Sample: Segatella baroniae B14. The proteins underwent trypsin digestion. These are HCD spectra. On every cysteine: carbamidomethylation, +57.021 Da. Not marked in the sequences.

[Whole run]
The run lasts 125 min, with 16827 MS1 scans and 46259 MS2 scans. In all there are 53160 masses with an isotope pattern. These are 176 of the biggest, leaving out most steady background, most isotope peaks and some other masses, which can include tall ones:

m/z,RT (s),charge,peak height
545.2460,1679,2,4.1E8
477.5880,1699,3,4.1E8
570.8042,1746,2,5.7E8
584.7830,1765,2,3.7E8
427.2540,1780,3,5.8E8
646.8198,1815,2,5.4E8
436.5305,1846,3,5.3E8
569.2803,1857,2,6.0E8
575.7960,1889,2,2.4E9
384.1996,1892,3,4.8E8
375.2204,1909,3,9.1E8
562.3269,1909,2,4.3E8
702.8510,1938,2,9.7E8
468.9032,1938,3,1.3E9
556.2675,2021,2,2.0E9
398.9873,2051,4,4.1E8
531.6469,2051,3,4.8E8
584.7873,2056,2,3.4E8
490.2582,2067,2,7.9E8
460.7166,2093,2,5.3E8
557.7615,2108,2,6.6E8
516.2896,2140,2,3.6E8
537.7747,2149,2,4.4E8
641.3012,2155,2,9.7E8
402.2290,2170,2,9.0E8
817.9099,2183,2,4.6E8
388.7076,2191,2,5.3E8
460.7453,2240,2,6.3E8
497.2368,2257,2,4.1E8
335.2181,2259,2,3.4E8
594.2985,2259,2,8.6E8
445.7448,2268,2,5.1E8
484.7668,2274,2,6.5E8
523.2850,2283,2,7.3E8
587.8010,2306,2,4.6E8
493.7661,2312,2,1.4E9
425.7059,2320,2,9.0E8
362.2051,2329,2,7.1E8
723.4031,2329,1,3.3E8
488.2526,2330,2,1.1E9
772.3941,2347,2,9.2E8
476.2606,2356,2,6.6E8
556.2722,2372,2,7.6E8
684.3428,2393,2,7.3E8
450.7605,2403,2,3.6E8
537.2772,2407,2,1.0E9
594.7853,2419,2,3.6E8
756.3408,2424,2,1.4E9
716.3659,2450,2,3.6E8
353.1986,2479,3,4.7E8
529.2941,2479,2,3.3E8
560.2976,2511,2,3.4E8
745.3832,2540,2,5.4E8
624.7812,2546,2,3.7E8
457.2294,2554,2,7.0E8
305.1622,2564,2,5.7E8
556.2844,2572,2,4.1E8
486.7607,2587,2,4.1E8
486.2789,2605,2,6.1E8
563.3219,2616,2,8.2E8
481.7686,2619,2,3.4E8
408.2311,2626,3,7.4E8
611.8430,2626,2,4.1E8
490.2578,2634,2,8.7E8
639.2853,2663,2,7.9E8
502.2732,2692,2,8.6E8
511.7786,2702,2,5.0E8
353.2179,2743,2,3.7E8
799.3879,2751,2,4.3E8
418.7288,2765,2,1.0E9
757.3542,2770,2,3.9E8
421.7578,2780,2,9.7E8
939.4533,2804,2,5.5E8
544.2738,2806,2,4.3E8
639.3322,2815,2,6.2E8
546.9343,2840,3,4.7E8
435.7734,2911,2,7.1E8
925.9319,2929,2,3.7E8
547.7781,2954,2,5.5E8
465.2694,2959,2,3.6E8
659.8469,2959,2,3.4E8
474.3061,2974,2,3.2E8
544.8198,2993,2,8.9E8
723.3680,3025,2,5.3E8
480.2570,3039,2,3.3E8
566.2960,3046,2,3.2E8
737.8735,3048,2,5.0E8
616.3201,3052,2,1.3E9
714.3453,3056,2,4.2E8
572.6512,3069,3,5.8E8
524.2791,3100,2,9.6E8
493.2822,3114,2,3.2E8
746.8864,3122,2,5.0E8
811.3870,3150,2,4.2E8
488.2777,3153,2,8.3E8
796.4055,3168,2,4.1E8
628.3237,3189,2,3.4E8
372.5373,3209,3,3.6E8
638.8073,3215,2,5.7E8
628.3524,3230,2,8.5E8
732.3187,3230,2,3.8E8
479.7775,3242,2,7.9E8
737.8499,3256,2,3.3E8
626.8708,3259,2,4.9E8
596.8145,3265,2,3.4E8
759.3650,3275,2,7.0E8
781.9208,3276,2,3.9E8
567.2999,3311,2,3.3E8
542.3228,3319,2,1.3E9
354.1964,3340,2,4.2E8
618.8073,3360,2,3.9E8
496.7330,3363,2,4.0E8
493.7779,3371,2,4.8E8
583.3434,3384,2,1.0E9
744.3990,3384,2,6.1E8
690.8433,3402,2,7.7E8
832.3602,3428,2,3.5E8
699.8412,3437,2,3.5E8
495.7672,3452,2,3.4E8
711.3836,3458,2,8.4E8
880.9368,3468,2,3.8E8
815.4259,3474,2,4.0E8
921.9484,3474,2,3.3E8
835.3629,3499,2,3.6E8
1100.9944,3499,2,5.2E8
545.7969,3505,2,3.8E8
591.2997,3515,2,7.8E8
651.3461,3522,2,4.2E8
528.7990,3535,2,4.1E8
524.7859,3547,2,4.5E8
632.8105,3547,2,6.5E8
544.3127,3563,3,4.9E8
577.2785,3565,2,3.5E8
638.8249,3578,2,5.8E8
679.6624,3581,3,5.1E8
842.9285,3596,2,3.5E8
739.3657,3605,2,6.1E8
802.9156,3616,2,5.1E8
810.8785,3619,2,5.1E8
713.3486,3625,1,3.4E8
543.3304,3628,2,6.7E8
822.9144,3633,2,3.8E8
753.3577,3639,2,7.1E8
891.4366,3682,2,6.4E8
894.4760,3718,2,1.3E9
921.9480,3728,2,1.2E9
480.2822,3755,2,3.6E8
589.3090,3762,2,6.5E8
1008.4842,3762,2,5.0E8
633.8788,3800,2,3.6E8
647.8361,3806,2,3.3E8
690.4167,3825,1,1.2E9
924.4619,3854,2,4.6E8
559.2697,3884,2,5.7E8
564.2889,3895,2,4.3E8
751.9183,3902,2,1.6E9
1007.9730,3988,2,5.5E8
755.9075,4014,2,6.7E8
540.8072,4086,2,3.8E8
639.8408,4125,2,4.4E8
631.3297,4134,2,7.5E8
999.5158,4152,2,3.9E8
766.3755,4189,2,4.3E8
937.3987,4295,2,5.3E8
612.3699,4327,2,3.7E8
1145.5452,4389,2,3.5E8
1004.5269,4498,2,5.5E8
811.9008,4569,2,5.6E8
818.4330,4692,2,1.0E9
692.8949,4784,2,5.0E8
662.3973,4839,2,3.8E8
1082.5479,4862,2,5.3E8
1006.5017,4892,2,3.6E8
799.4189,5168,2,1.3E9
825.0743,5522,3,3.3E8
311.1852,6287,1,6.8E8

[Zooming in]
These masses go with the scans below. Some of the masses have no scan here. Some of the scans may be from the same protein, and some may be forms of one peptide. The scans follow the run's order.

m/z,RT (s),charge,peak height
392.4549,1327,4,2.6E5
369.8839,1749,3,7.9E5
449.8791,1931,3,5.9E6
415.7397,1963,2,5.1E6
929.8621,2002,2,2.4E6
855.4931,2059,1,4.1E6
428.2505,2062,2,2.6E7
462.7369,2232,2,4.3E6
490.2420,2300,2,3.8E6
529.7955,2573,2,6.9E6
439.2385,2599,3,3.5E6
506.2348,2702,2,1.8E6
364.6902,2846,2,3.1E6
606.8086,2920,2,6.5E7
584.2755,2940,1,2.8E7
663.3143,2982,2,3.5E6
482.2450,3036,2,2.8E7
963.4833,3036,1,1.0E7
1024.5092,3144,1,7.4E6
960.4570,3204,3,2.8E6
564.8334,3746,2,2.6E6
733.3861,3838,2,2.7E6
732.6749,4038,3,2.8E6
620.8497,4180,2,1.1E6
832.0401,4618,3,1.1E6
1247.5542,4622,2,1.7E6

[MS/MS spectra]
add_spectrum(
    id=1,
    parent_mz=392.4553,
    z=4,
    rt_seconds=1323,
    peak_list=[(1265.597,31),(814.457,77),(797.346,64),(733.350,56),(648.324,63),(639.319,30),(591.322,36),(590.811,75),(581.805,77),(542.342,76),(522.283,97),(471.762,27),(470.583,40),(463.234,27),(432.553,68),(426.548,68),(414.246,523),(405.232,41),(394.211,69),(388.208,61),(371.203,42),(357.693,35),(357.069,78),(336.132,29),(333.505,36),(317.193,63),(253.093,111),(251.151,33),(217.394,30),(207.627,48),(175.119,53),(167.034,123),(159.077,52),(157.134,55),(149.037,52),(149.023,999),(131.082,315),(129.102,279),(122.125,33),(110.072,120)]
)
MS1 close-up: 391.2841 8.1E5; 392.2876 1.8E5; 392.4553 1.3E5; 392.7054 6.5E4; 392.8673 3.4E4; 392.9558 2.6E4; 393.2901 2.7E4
Proposed peptide: SAIDHTQNGTKPAAR
Estimated confidence: very high, 99%
Source protein: Putative lipoprotein (PBR_1381, D8DSX9, Segatella baroniae)
Peak assignments: y_1 (175.119), y_3 (317.193), y_4 (414.246), y_4^2+ (207.627), y_5 (542.342), y_8 (814.457), y_9^2+ (471.762), y_10^2+ (522.283), y_11^2+ (590.811), y_11^3+ (394.211), y_12^2+ (648.324), y_12^3+ (432.553), b_2 (159.077), y_11-18^2+ (581.805), y_12-18^2+ (639.319), a_2 (131.082), DH internal (253.093), immonium H (110.072)

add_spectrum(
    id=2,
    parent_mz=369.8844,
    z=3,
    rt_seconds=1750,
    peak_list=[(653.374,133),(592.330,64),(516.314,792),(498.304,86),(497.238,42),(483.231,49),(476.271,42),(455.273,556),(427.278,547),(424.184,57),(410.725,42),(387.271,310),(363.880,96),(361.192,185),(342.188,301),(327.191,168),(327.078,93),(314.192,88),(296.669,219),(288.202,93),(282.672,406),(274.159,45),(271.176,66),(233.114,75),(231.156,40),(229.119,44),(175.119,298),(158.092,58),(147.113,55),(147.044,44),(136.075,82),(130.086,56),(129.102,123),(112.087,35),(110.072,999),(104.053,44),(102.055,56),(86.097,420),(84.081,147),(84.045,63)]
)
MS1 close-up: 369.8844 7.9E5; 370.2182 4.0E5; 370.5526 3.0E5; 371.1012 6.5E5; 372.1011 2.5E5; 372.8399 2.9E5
Proposed peptide: RGQLHEVIR
Estimated confidence: very high, 99%
Source protein: starch synthase (PBR_1937, D8DWA9, Segatella baroniae)
Peak assignments: y_1 (175.119), y_2 (288.202), y_3 (387.271), y_4 (516.314), y_5 (653.374), y_5^2+ (327.191), y_8^2+ (476.271), b_3 (342.188), b_4 (455.273), b_5 (592.330), b_5^2+ (296.669), b_6^2+ (361.192), b_7^2+ (410.725), y_1-17 (158.092), y_2-17 (271.176), y_4-18 (498.304), a_3 (314.192), a_4 (427.278), prec-18^3+ (363.880), EV internal (229.119), immonium E-18 (84.045), immonium L/I (86.097), immonium E (102.055), immonium H (110.072), immonium R-17 (112.087)

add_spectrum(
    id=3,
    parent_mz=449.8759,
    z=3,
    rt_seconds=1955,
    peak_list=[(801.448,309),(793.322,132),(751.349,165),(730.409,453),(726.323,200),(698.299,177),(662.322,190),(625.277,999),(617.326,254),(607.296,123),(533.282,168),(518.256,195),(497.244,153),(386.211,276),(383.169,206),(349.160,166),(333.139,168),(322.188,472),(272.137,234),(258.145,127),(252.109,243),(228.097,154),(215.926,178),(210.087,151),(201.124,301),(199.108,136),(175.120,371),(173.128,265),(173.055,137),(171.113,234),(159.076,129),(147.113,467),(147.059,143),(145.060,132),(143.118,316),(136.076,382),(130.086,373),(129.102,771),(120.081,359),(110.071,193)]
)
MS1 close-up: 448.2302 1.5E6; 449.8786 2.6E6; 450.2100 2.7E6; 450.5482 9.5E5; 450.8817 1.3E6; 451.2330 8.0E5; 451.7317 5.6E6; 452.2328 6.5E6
Proposed peptide: not identified

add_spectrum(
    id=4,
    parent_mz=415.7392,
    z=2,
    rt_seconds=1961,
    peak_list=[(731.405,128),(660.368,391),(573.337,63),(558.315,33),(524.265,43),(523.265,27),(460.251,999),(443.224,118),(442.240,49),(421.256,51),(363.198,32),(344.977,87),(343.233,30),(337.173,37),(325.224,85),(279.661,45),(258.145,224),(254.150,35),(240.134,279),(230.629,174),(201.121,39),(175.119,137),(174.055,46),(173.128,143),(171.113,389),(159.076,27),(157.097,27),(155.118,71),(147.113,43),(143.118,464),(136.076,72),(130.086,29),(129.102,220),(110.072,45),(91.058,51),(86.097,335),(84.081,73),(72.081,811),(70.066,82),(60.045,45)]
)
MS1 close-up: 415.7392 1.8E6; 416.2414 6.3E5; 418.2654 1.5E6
Proposed peptide: VASIPTSR
Estimated confidence: very high, 99%
Source protein: starch synthase (PBR_1937, D8DWA9, Segatella baroniae)
Peak assignments: y_1 (175.119), y_3 (363.198), y_4 (460.251), y_4^2+ (230.629), y_5 (573.337), y_6 (660.368), y_7 (731.405), b_2 (171.113), b_3 (258.145), y_4-18 (442.240), y_4-17 (443.224), b_3-18 (240.134), a_2 (143.118), AS internal (159.076), SI-28 internal (173.128), SI internal (201.121), immonium S (60.045), immonium P (70.066), immonium V (72.081), immonium L/I (86.097)

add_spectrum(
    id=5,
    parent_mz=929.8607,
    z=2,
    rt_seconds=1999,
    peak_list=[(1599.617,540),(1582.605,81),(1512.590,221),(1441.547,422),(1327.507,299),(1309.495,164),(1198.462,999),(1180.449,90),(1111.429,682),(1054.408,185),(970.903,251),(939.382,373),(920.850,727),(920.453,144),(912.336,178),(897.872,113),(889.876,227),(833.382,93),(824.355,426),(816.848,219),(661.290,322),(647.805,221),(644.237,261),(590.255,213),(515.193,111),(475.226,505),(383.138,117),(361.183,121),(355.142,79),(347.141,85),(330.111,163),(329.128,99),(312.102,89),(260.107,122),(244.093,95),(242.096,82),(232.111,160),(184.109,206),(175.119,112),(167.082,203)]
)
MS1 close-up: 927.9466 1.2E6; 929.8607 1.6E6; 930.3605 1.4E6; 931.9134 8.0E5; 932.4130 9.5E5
Proposed peptide: QMSANESGDDYADNGER
Estimated confidence: very high, 99%
Source protein: starch synthase (PBR_1937, D8DWA9, Segatella baroniae)
Peak assignments: y_1 (175.119), y_3 (361.183), y_4 (475.226), y_5 (590.255), y_6 (661.290), y_7 (824.355), y_8 (939.382), y_9 (1054.408), y_10 (1111.429), y_11 (1198.462), y_12 (1327.507), y_13 (1441.547), y_14 (1512.590), y_15 (1599.617), b_2 (260.107), b_3 (347.141), y_11-18 (1180.449), y_12-18 (1309.495), b_2-18 (242.096), b_3-18 (329.128), b_3-17 (330.111), b_5-17 (515.193), b_6-17 (644.237), a_2 (232.111), prec-18^2+ (920.850), NE internal (244.093)

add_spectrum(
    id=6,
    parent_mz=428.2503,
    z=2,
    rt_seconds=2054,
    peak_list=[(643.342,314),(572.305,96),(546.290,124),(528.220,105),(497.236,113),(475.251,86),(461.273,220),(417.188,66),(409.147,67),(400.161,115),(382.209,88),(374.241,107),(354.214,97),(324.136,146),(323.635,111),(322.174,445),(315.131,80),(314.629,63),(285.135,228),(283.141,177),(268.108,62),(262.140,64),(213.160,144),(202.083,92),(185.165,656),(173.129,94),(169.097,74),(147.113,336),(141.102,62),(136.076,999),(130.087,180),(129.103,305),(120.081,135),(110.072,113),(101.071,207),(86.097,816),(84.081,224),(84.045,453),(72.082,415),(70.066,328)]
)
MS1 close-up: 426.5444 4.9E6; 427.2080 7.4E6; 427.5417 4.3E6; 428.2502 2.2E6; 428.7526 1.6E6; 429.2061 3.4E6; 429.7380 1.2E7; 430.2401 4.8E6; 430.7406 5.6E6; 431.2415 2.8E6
Proposed peptide: VLPANVDK
Estimated confidence: very high, 99%
Source protein: Putative lipoprotein (PBR_1381, D8DSX9, Segatella baroniae)
Peak assignments: y_1 (147.113), y_2 (262.140), y_4 (475.251), y_5 (546.290), y_6 (643.342), y_6^2+ (322.174), b_2 (213.160), y_1-18 (129.103), y_1-17 (130.087), a_2 (185.165), PA-28 internal (141.102), PA internal (169.097), PAN internal (283.141), PANV internal (382.209), PANVD internal (497.236), immonium P (70.066), immonium V (72.082), immonium K-17 (84.081), immonium L/I (86.097)
Probable co-eluting peptide: FHDQYQSGGLK, charge 3, m/z 427.21; its peaks: b_2 (285.135), y_4 (374.241), b_3 (400.161), y_5 (461.273), b_4 (528.220)

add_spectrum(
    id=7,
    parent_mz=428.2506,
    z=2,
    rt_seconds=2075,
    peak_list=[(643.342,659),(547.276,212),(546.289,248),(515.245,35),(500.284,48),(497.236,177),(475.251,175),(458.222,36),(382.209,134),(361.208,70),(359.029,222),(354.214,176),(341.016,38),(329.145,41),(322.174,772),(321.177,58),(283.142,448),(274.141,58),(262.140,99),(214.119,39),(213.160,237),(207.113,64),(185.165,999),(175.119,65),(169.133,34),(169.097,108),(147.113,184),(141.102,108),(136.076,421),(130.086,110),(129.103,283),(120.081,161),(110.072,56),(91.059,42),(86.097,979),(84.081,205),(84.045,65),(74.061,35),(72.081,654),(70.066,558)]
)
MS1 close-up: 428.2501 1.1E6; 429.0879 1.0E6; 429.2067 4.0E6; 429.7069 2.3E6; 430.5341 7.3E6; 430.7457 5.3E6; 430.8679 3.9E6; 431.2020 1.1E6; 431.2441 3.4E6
The same precursor as scan 6 and at about the same time. The peaks in common include scan 6's b_2, y_1, y_2, y_4, y_5, y_6 and y_6^2+.
Proposed peptide: VLPANVDK
Estimated confidence: very high, 99%
Source protein: Putative lipoprotein (PBR_1381, D8DSX9, Segatella baroniae)
Peak assignments: y_1 (147.113), y_2 (262.140), y_3 (361.208), y_4 (475.251), y_5 (546.289), y_6 (643.342), y_6^2+ (322.174), b_2 (213.160), y_1-18 (129.103), y_1-17 (130.086), y_4-17 (458.222), a_2 (185.165), PA-28 internal (141.102), PA internal (169.097), NV internal (214.119), PAN internal (283.142), NVD internal (329.145), PANV internal (382.209), PANVD internal (497.236), immonium P (70.066), immonium V (72.081), immonium K-17 (84.081), immonium L/I (86.097)

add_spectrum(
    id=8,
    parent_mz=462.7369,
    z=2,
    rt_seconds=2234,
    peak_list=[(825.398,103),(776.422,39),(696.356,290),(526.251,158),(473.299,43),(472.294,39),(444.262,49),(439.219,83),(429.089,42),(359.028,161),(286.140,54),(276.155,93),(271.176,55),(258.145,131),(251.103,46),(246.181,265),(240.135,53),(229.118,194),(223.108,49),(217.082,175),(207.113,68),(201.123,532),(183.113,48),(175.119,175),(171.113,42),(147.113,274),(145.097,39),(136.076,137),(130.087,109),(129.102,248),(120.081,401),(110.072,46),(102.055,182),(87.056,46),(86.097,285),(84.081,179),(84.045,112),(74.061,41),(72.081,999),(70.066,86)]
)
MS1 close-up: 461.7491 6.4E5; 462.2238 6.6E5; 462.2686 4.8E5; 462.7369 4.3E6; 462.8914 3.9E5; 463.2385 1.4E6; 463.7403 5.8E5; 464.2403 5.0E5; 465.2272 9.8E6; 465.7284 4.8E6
Proposed peptide: VEGISYEK
Estimated confidence: very high, 99%
Source protein: Putative pyrogenic exotoxin B (PBR_1546, D8DTW1, Segatella baroniae)
Peak assignments: y_1 (147.113), y_2 (276.155), y_3 (439.219), y_4 (526.251), y_6 (696.356), y_7 (825.398), b_2 (229.118), b_3 (286.140), y_1-18 (129.102), y_1-17 (130.087), a_2 (201.123), a_3 (258.145), GI internal (171.113), SY-28 internal (223.108), SY internal (251.103), immonium V (72.081), immonium E-18 (84.045), immonium K-17 (84.081), immonium L/I (86.097), immonium E (102.055), immonium Y (136.076)

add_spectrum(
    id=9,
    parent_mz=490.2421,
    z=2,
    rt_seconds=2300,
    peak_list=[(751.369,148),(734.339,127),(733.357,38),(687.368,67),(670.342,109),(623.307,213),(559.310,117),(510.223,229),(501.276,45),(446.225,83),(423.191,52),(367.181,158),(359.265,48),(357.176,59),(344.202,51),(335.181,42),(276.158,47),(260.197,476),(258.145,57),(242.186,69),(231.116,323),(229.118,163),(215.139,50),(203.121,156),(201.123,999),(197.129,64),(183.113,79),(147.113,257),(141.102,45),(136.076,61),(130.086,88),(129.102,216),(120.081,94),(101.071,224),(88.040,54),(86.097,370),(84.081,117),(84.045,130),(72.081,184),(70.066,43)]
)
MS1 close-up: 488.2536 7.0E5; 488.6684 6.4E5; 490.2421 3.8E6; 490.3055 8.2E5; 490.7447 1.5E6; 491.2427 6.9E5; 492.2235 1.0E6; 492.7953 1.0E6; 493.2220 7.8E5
Proposed peptide: DLQLSM(+15.99)EK
Estimated confidence: very high, 99%
Source protein: Putative lipoprotein (PBR_1381, D8DSX9, Segatella baroniae)
Peak assignments: y_1 (147.113), y_2 (276.158), y_3 (423.191), y_4 (510.223), y_5 (623.307), y_6 (751.369), b_2 (229.118), b_3 (357.176), y_1-18 (129.102), y_1-17 (130.086), y_2-18 (258.145), y_4-64 (446.225), y_5-64 (559.310), y_6-64 (687.368), y_6-18 (733.357), y_6-17 (734.339), y_6-18^2+ (367.181), a_1 (88.040), a_2 (201.123), immonium E-18 (84.045), immonium K-17 (84.081), immonium L/I (86.097), immonium Q (101.071)

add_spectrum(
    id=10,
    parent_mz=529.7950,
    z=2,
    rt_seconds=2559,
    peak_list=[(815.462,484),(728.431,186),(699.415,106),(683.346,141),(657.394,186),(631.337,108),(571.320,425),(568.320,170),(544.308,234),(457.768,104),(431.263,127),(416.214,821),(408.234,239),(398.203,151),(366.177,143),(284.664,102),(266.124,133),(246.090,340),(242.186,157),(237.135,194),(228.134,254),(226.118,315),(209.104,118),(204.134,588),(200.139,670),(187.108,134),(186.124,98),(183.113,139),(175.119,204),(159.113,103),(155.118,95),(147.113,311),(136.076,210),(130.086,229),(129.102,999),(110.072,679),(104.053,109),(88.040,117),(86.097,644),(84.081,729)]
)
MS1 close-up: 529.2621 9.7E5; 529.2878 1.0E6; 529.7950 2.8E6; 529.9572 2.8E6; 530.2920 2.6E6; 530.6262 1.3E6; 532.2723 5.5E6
Proposed peptide: unassigned

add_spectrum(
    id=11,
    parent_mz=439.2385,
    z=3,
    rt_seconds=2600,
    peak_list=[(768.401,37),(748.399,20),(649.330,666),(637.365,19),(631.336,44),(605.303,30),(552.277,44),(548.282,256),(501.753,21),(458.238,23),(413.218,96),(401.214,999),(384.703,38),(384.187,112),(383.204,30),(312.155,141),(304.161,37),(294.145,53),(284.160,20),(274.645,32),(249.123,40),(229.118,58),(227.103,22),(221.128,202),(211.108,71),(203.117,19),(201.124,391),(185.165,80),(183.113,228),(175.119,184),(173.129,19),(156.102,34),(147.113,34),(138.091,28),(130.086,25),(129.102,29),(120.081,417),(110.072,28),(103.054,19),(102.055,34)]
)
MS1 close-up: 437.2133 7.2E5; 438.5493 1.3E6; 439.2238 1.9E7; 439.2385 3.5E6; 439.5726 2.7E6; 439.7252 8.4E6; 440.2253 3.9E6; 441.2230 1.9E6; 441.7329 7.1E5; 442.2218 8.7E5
Proposed peptide: VITSFHENQLK
Estimated confidence: very high, 99%
Source protein: starch synthase (PBR_1937, D8DWA9, Segatella baroniae)
Peak assignments: y_1 (147.113), y_5 (631.336), y_6 (768.401), y_6^2+ (384.703), y_7^2+ (458.238), y_8^2+ (501.753), y_9^2+ (552.277), y_1-18 (129.102), y_1-17 (130.086), a_2 (185.165), immonium E (102.055), immonium H (110.072), immonium F (120.081)
Probable co-eluting peptide: EVTFPER, charge 2, m/z 439.22; its peaks: y_1 (175.119), b_2 (229.118), y_2 (304.161), y_3 (401.214), y_4 (548.282), y_5 (649.330), y_6 (748.399)

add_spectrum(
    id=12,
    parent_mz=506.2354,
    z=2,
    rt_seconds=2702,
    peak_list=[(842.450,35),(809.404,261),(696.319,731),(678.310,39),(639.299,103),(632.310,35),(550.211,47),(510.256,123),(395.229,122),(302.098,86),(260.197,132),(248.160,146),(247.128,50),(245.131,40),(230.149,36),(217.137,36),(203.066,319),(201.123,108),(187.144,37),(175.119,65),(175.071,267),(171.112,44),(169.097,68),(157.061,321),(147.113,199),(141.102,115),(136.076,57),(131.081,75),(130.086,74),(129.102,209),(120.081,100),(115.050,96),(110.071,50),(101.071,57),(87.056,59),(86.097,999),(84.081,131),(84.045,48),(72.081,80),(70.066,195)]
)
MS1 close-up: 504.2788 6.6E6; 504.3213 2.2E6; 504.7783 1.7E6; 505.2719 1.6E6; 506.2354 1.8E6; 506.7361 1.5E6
Proposed peptide: SDLGEDFTK
Estimated confidence: very high, 99%
Source protein: starch synthase (PBR_1937, D8DWA9, Segatella baroniae)
Peak assignments: y_1 (147.113), y_2 (248.160), y_3 (395.229), y_4 (510.256), y_5 (639.299), y_6 (696.319), y_7 (809.404), b_2 (203.066), y_1-18 (129.102), y_1-17 (130.086), y_2-18 (230.149), y_6-18 (678.310), a_2 (175.071), LG internal (171.112), GED internal (302.098), immonium E-18 (84.045), immonium K-17 (84.081), immonium L/I (86.097), immonium F (120.081)

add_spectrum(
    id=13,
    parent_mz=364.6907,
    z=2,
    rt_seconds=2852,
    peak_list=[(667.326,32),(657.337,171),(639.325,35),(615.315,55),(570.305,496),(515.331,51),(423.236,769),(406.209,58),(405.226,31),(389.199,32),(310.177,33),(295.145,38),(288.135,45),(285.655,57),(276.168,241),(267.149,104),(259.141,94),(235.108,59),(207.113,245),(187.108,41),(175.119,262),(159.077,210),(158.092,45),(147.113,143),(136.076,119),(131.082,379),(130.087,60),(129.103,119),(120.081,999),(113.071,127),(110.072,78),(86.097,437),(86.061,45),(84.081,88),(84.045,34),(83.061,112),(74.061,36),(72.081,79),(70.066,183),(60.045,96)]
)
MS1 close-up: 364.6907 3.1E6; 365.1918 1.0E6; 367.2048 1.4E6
Proposed peptide: none found

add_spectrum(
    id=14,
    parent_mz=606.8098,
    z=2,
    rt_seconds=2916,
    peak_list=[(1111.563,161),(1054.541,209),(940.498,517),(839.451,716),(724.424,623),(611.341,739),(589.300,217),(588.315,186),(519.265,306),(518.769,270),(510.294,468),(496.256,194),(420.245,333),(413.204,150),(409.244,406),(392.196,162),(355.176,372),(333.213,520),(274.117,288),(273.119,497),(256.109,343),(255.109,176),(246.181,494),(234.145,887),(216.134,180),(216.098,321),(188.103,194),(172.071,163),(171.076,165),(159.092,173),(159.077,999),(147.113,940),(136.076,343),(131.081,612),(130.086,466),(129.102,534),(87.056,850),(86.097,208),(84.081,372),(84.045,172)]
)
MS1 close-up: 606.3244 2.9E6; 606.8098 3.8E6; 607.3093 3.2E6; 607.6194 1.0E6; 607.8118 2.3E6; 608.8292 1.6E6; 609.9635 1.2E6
Proposed peptide: TGNTDLTTYVK
Estimated confidence: very high, 99%
Source protein: Putative lipoprotein (PBR_1381, D8DSX9, Segatella baroniae)
Peak assignments: y_1 (147.113), y_2 (246.181), y_3 (409.244), y_4 (510.294), y_5 (611.341), y_6 (724.424), y_7 (839.451), y_8 (940.498), y_9 (1054.541), y_10 (1111.563), b_2 (159.077), b_3 (273.119), y_1-18 (129.102), y_1-17 (130.086), y_9-18^2+ (518.769), y_9-17^2+ (519.265), b_3-18 (255.109), a_2 (131.081), GN internal (172.071), NT-28 internal (188.103), NT internal (216.098), immonium K-17 (84.081), immonium L/I (86.097), immonium N (87.056), immonium Y (136.076)

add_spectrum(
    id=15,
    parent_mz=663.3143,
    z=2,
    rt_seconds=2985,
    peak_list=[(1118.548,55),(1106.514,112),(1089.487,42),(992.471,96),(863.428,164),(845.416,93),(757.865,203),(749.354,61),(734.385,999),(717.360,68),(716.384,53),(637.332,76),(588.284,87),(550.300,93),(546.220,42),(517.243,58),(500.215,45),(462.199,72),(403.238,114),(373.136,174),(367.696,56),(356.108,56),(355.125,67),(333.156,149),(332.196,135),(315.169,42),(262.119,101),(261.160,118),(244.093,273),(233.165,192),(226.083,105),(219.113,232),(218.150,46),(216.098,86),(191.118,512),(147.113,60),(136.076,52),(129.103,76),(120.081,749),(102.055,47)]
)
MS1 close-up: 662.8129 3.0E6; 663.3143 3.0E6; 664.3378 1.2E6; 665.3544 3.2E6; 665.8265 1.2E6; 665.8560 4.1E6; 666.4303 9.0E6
Proposed peptide: AFNEEPSFANAK at M+1
Estimated confidence: very high, 99%
Source protein: starch synthase (PBR_1937, D8DWA9, Segatella baroniae)
Peak assignments: y_1 (147.113), y_2 (218.150), y_3 (332.196), y_5 (550.300), y_6 (637.332), y_7 (734.385), y_7^2+ (367.696), y_8 (863.428), y_9 (992.471), y_10 (1106.514), b_2 (219.113), b_3 (333.156), b_4 (462.199), y_1-18 (129.103), y_3-17 (315.169), y_7-17 (717.360), y_8-18 (845.416), y_10-17 (1089.487), a_2 (191.118), NE-28 internal (216.098), NE-18 internal (226.083), NE internal (244.093), FN internal (262.119), NEE-18 internal (355.125), NEE internal (373.136), PSFAN internal (517.243), immonium E (102.055), immonium F (120.081)

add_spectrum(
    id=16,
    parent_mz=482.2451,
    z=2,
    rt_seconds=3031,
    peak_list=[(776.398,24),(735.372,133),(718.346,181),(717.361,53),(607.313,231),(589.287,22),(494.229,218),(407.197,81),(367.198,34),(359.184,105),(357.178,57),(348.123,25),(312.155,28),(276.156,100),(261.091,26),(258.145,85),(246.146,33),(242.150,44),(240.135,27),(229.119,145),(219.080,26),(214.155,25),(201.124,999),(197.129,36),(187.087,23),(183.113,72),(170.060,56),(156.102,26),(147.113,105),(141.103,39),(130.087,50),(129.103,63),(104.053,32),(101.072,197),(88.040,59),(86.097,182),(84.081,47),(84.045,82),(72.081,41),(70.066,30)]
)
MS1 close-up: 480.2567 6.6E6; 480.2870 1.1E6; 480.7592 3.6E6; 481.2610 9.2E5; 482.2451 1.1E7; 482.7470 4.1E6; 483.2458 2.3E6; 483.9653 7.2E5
Compared with scan 9, the neutral mass is about 15.99 Da lighter. Recurring here: that scan's b_2, b_3, y_1 and y_2. Moved by the same mass: scan 9's y_3 to 407.197, y_4 to 494.229, y_5 to 607.313, y_6 to 735.372.
Proposed peptide: DLQLSMEK
Estimated confidence: very high, 99%
Source protein: Putative lipoprotein (PBR_1381, D8DSX9, Segatella baroniae)
Peak assignments: y_1 (147.113), y_2 (276.156), y_3 (407.197), y_4 (494.229), y_5 (607.313), y_6 (735.372), b_2 (229.119), b_3 (357.178), y_1-18 (129.103), y_1-17 (130.087), y_2-18 (258.145), y_6-18 (717.361), y_6-17 (718.346), y_6-18^2+ (359.184), a_1 (88.040), a_2 (201.124), LQ-28 internal (214.155), SM internal (219.080), LQ internal (242.150), ME internal (261.091), SME internal (348.123), immonium E-18 (84.045), immonium K-17 (84.081), immonium L/I (86.097), immonium Q (101.072), immonium M (104.053)

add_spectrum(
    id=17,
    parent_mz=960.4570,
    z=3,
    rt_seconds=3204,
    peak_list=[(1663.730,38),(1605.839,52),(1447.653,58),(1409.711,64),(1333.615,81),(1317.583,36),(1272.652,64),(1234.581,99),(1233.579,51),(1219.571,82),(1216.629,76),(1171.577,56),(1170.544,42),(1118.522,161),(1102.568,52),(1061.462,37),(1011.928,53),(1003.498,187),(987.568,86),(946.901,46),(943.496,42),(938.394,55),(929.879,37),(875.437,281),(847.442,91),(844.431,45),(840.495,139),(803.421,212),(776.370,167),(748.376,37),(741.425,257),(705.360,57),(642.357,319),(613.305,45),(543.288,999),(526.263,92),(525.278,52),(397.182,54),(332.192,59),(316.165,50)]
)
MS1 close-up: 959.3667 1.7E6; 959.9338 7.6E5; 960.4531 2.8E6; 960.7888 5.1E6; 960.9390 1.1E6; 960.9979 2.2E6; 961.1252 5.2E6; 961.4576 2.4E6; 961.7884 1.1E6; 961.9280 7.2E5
Proposed peptide: RPTSNGYVQDTNNSENDFVVVPNGQK
Estimated confidence: very high, 99%
Source protein: Putative lipoprotein (PBR_1381, D8DSX9, Segatella baroniae)
Peak assignments: y_3 (332.192), y_5 (543.288), y_6 (642.357), y_7 (741.425), y_8 (840.495), y_9 (987.568), y_11 (1216.629), b_6 (613.305), b_7 (776.370), b_8 (875.437), b_9 (1003.498), b_10 (1118.522), b_11 (1219.571), b_12 (1333.615), b_13 (1447.653), b_15 (1663.730), b_17^2+ (946.901), y_5-17 (526.263), b_17-17^2+ (938.394), b_18-17^2+ (1011.928), b_19-17^2+ (1061.462), a_7 (748.376), a_8 (847.442), PNGQ internal (397.182)

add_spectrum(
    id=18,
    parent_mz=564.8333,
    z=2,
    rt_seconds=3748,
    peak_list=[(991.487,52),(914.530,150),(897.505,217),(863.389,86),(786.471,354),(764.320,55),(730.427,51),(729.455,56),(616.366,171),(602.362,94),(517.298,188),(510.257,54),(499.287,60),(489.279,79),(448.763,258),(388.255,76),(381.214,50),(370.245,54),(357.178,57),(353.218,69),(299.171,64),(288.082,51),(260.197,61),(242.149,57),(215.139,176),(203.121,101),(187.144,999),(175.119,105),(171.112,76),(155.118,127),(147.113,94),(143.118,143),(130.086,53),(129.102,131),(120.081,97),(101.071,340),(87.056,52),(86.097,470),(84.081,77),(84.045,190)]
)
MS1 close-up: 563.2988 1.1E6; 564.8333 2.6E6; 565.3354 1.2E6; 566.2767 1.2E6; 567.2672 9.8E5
Proposed peptide: TLQGLVEQIK
Estimated confidence: very high, 99%
Source protein: NADH-quinone oxidoreductase subunit J (ndhG, D8DWN6, Segatella baroniae)
Peak assignments: y_1 (147.113), y_2 (260.197), y_3 (388.255), y_4 (517.298), y_5 (616.366), y_6 (729.455), y_7 (786.471), y_8 (914.530), b_2 (215.139), y_1-18 (129.102), y_1-17 (130.086), y_3-18 (370.245), y_4-18 (499.287), y_8-17 (897.505), y_8-18^2+ (448.763), a_2 (187.144), GL-28 internal (143.118), GL internal (171.112), LQ internal (242.149), LQG internal (299.171), VEQ internal (357.178), immonium E-18 (84.045), immonium K-17 (84.081), immonium L/I (86.097), immonium Q (101.071)

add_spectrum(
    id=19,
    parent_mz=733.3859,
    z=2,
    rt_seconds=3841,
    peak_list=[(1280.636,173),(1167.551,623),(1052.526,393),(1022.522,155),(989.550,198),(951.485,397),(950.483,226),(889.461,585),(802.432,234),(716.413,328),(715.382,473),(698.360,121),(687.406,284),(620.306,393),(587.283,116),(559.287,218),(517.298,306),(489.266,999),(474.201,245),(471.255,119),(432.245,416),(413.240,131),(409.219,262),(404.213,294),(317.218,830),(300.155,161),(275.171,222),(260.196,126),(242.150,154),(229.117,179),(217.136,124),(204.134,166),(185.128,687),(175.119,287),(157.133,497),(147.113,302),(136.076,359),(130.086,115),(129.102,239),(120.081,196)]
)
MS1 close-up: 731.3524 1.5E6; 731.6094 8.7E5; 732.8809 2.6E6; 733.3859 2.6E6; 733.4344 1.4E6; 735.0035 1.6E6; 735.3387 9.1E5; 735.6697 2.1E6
Proposed peptide: LAIDYSDGIIEAGK at M+1
Estimated confidence: very high, 99%
Source protein: starch synthase (PBR_1937, D8DWA9, Segatella baroniae)
Peak assignments: y_1 (147.113), y_2 (204.134), y_3 (275.171), y_4 (404.213), y_5 (517.298), y_7 (687.406), y_8 (802.432), y_9 (889.461), y_10 (1052.526), y_11 (1167.551), y_12 (1280.636), b_2 (185.128), b_4 (413.240), y_1-18 (129.102), y_1-17 (130.086), a_2 (157.133), ID internal (229.117), AID internal (300.155), immonium Y (136.076)

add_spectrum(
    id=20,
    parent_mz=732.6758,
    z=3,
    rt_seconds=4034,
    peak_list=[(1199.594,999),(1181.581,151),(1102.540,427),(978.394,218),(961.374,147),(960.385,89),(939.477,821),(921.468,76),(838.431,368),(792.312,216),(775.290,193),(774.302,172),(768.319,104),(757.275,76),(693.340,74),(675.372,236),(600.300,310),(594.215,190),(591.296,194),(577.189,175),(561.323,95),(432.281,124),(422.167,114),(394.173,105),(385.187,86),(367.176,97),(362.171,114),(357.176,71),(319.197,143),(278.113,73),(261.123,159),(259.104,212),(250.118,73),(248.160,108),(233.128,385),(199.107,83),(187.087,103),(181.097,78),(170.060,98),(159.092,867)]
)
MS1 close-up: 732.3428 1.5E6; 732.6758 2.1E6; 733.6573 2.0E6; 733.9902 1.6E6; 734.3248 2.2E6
Proposed peptide: unidentified

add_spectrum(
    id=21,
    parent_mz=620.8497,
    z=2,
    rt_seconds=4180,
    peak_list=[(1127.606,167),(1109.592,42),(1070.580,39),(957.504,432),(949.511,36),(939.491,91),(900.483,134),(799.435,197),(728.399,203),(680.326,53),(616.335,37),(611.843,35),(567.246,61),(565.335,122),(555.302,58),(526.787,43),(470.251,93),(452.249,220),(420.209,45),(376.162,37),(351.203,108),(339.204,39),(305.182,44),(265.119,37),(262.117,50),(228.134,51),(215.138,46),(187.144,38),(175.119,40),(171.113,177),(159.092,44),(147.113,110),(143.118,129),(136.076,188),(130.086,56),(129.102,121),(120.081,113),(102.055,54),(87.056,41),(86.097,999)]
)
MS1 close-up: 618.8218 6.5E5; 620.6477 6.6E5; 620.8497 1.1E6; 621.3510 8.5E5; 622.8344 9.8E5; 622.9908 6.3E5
Proposed peptide: LGLGTAYITGFK
Estimated confidence: very high, 99%
Source protein: Glycosyltransferase, group 2 family (PBR_1840, D8DUT7, Segatella baroniae)
Peak assignments: y_1 (147.113), y_3 (351.203), y_4 (452.249), y_5 (565.335), y_6 (728.399), y_7 (799.435), y_8 (900.483), y_9 (957.504), y_10 (1070.580), y_11 (1127.606), b_2 (171.113), y_1-18 (129.102), y_1-17 (130.086), y_9-18 (939.491), y_9-18^2+ (470.251), y_10-18^2+ (526.787), y_11-18 (1109.592), y_11-18^2+ (555.302), a_2 (143.118), prec-18^2+ (611.843), IT-28 internal (187.144), IT internal (215.138), GLG internal (228.134), immonium L/I (86.097), immonium F (120.081), immonium Y (136.076)

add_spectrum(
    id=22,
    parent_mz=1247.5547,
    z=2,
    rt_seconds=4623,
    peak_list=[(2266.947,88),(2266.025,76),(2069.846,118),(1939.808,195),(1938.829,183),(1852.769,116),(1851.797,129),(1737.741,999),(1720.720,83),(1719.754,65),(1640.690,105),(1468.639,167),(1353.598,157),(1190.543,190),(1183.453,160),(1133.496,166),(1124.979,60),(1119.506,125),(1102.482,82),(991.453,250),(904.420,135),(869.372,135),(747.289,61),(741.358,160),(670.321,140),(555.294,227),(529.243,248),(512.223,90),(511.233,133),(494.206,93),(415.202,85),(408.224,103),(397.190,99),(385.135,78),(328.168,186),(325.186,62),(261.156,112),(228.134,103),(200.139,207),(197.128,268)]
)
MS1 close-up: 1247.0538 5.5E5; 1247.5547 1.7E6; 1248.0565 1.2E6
Proposed peptide: NIPVMSNPGDDYAQSYADFFNK at M+1
Estimated confidence: very high, 98%
Source protein: starch synthase (PBR_1937, D8DWA9, Segatella baroniae)
Peak assignments: y_2 (261.156), y_3 (408.224), y_5 (670.321), y_6 (741.358), y_7 (904.420), y_8 (991.453), y_9 (1119.506), y_10 (1190.543), y_11 (1353.598), y_12 (1468.639), y_14 (1640.690), y_15 (1737.741), y_15^2+ (869.372), y_16 (1851.797), y_18 (2069.846), y_20^2+ (1133.496), b_2 (228.134), b_3 (325.186), b_5 (555.294), b_18 (1938.829), y_9-17 (1102.482), y_15-17 (1720.720), y_20-17^2+ (1124.979), a_2 (200.139), PV internal (197.128), PVM internal (328.168), PGDD internal (385.135), PVMS internal (415.202), PVMSN internal (529.243)

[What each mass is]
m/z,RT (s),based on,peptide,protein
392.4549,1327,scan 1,SAIDHTQNGTKPAAR,Putative lipoprotein (D8DSX9)
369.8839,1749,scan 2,RGQLHEVIR,starch synthase (D8DWA9)
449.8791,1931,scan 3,not assigned,-
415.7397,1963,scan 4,VASIPTSR,starch synthase (D8DWA9)
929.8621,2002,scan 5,QMSANESGDDYADNGER,starch synthase (D8DWA9)
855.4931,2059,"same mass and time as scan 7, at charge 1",VLPANVDK,Putative lipoprotein (D8DSX9)
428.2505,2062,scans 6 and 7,VLPANVDK,Putative lipoprotein (D8DSX9)
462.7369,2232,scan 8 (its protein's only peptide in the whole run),VEGISYEK,Putative pyrogenic exotoxin B (D8DTW1) (rests on one peptide)
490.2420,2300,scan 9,DLQLSM(+15.99)EK,Putative lipoprotein (D8DSX9)
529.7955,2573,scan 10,not assigned,-
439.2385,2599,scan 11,VITSFHENQLK,starch synthase (D8DWA9)
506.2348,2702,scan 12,SDLGEDFTK,starch synthase (D8DWA9)
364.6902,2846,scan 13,not assigned,-
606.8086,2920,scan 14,TGNTDLTTYVK,Putative lipoprotein (D8DSX9)
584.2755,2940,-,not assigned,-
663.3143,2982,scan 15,AFNEEPSFANAK at M+1,starch synthase (D8DWA9)
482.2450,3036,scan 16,DLQLSMEK,Putative lipoprotein (D8DSX9)
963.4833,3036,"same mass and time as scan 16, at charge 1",DLQLSMEK,Putative lipoprotein (D8DSX9)
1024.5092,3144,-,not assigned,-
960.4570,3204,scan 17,RPTSNGYVQDTNNSENDFVVVPNGQK,Putative lipoprotein (D8DSX9)
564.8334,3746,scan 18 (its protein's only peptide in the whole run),TLQGLVEQIK,ndhG (rests on one peptide)
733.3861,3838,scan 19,LAIDYSDGIIEAGK at M+1,starch synthase (D8DWA9)
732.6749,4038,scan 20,not assigned,-
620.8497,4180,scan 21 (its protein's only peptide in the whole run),LGLGTAYITGFK,"Glycosyltransferase, group 2 family (D8DUT7) (rests on one peptide)"
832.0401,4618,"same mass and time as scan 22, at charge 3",NIPVMSNPGDDYAQSYADFFNK at M+1,starch synthase (D8DWA9)
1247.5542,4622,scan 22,NIPVMSNPGDDYAQSYADFFNK at M+1,starch synthase (D8DWA9)

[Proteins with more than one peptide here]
- Scans 1, 6, 7, 9, 14, 16 and 17: 5 peptides of Putative lipoprotein (PBR_1381, D8DSX9, Segatella baroniae). These scans cover residues 111-118, 213-227, 279-289, 332-339 and 361-386 of its 391 residues.
- Scans 2, 4, 5, 11, 12, 15, 19 and 22: 8 peptides of starch synthase (PBR_1937, D8DWA9, Segatella baroniae). These scans cover residues 71-79, 98-105, 121-137, 176-207, 234-247 and 261-282 of its 286 residues.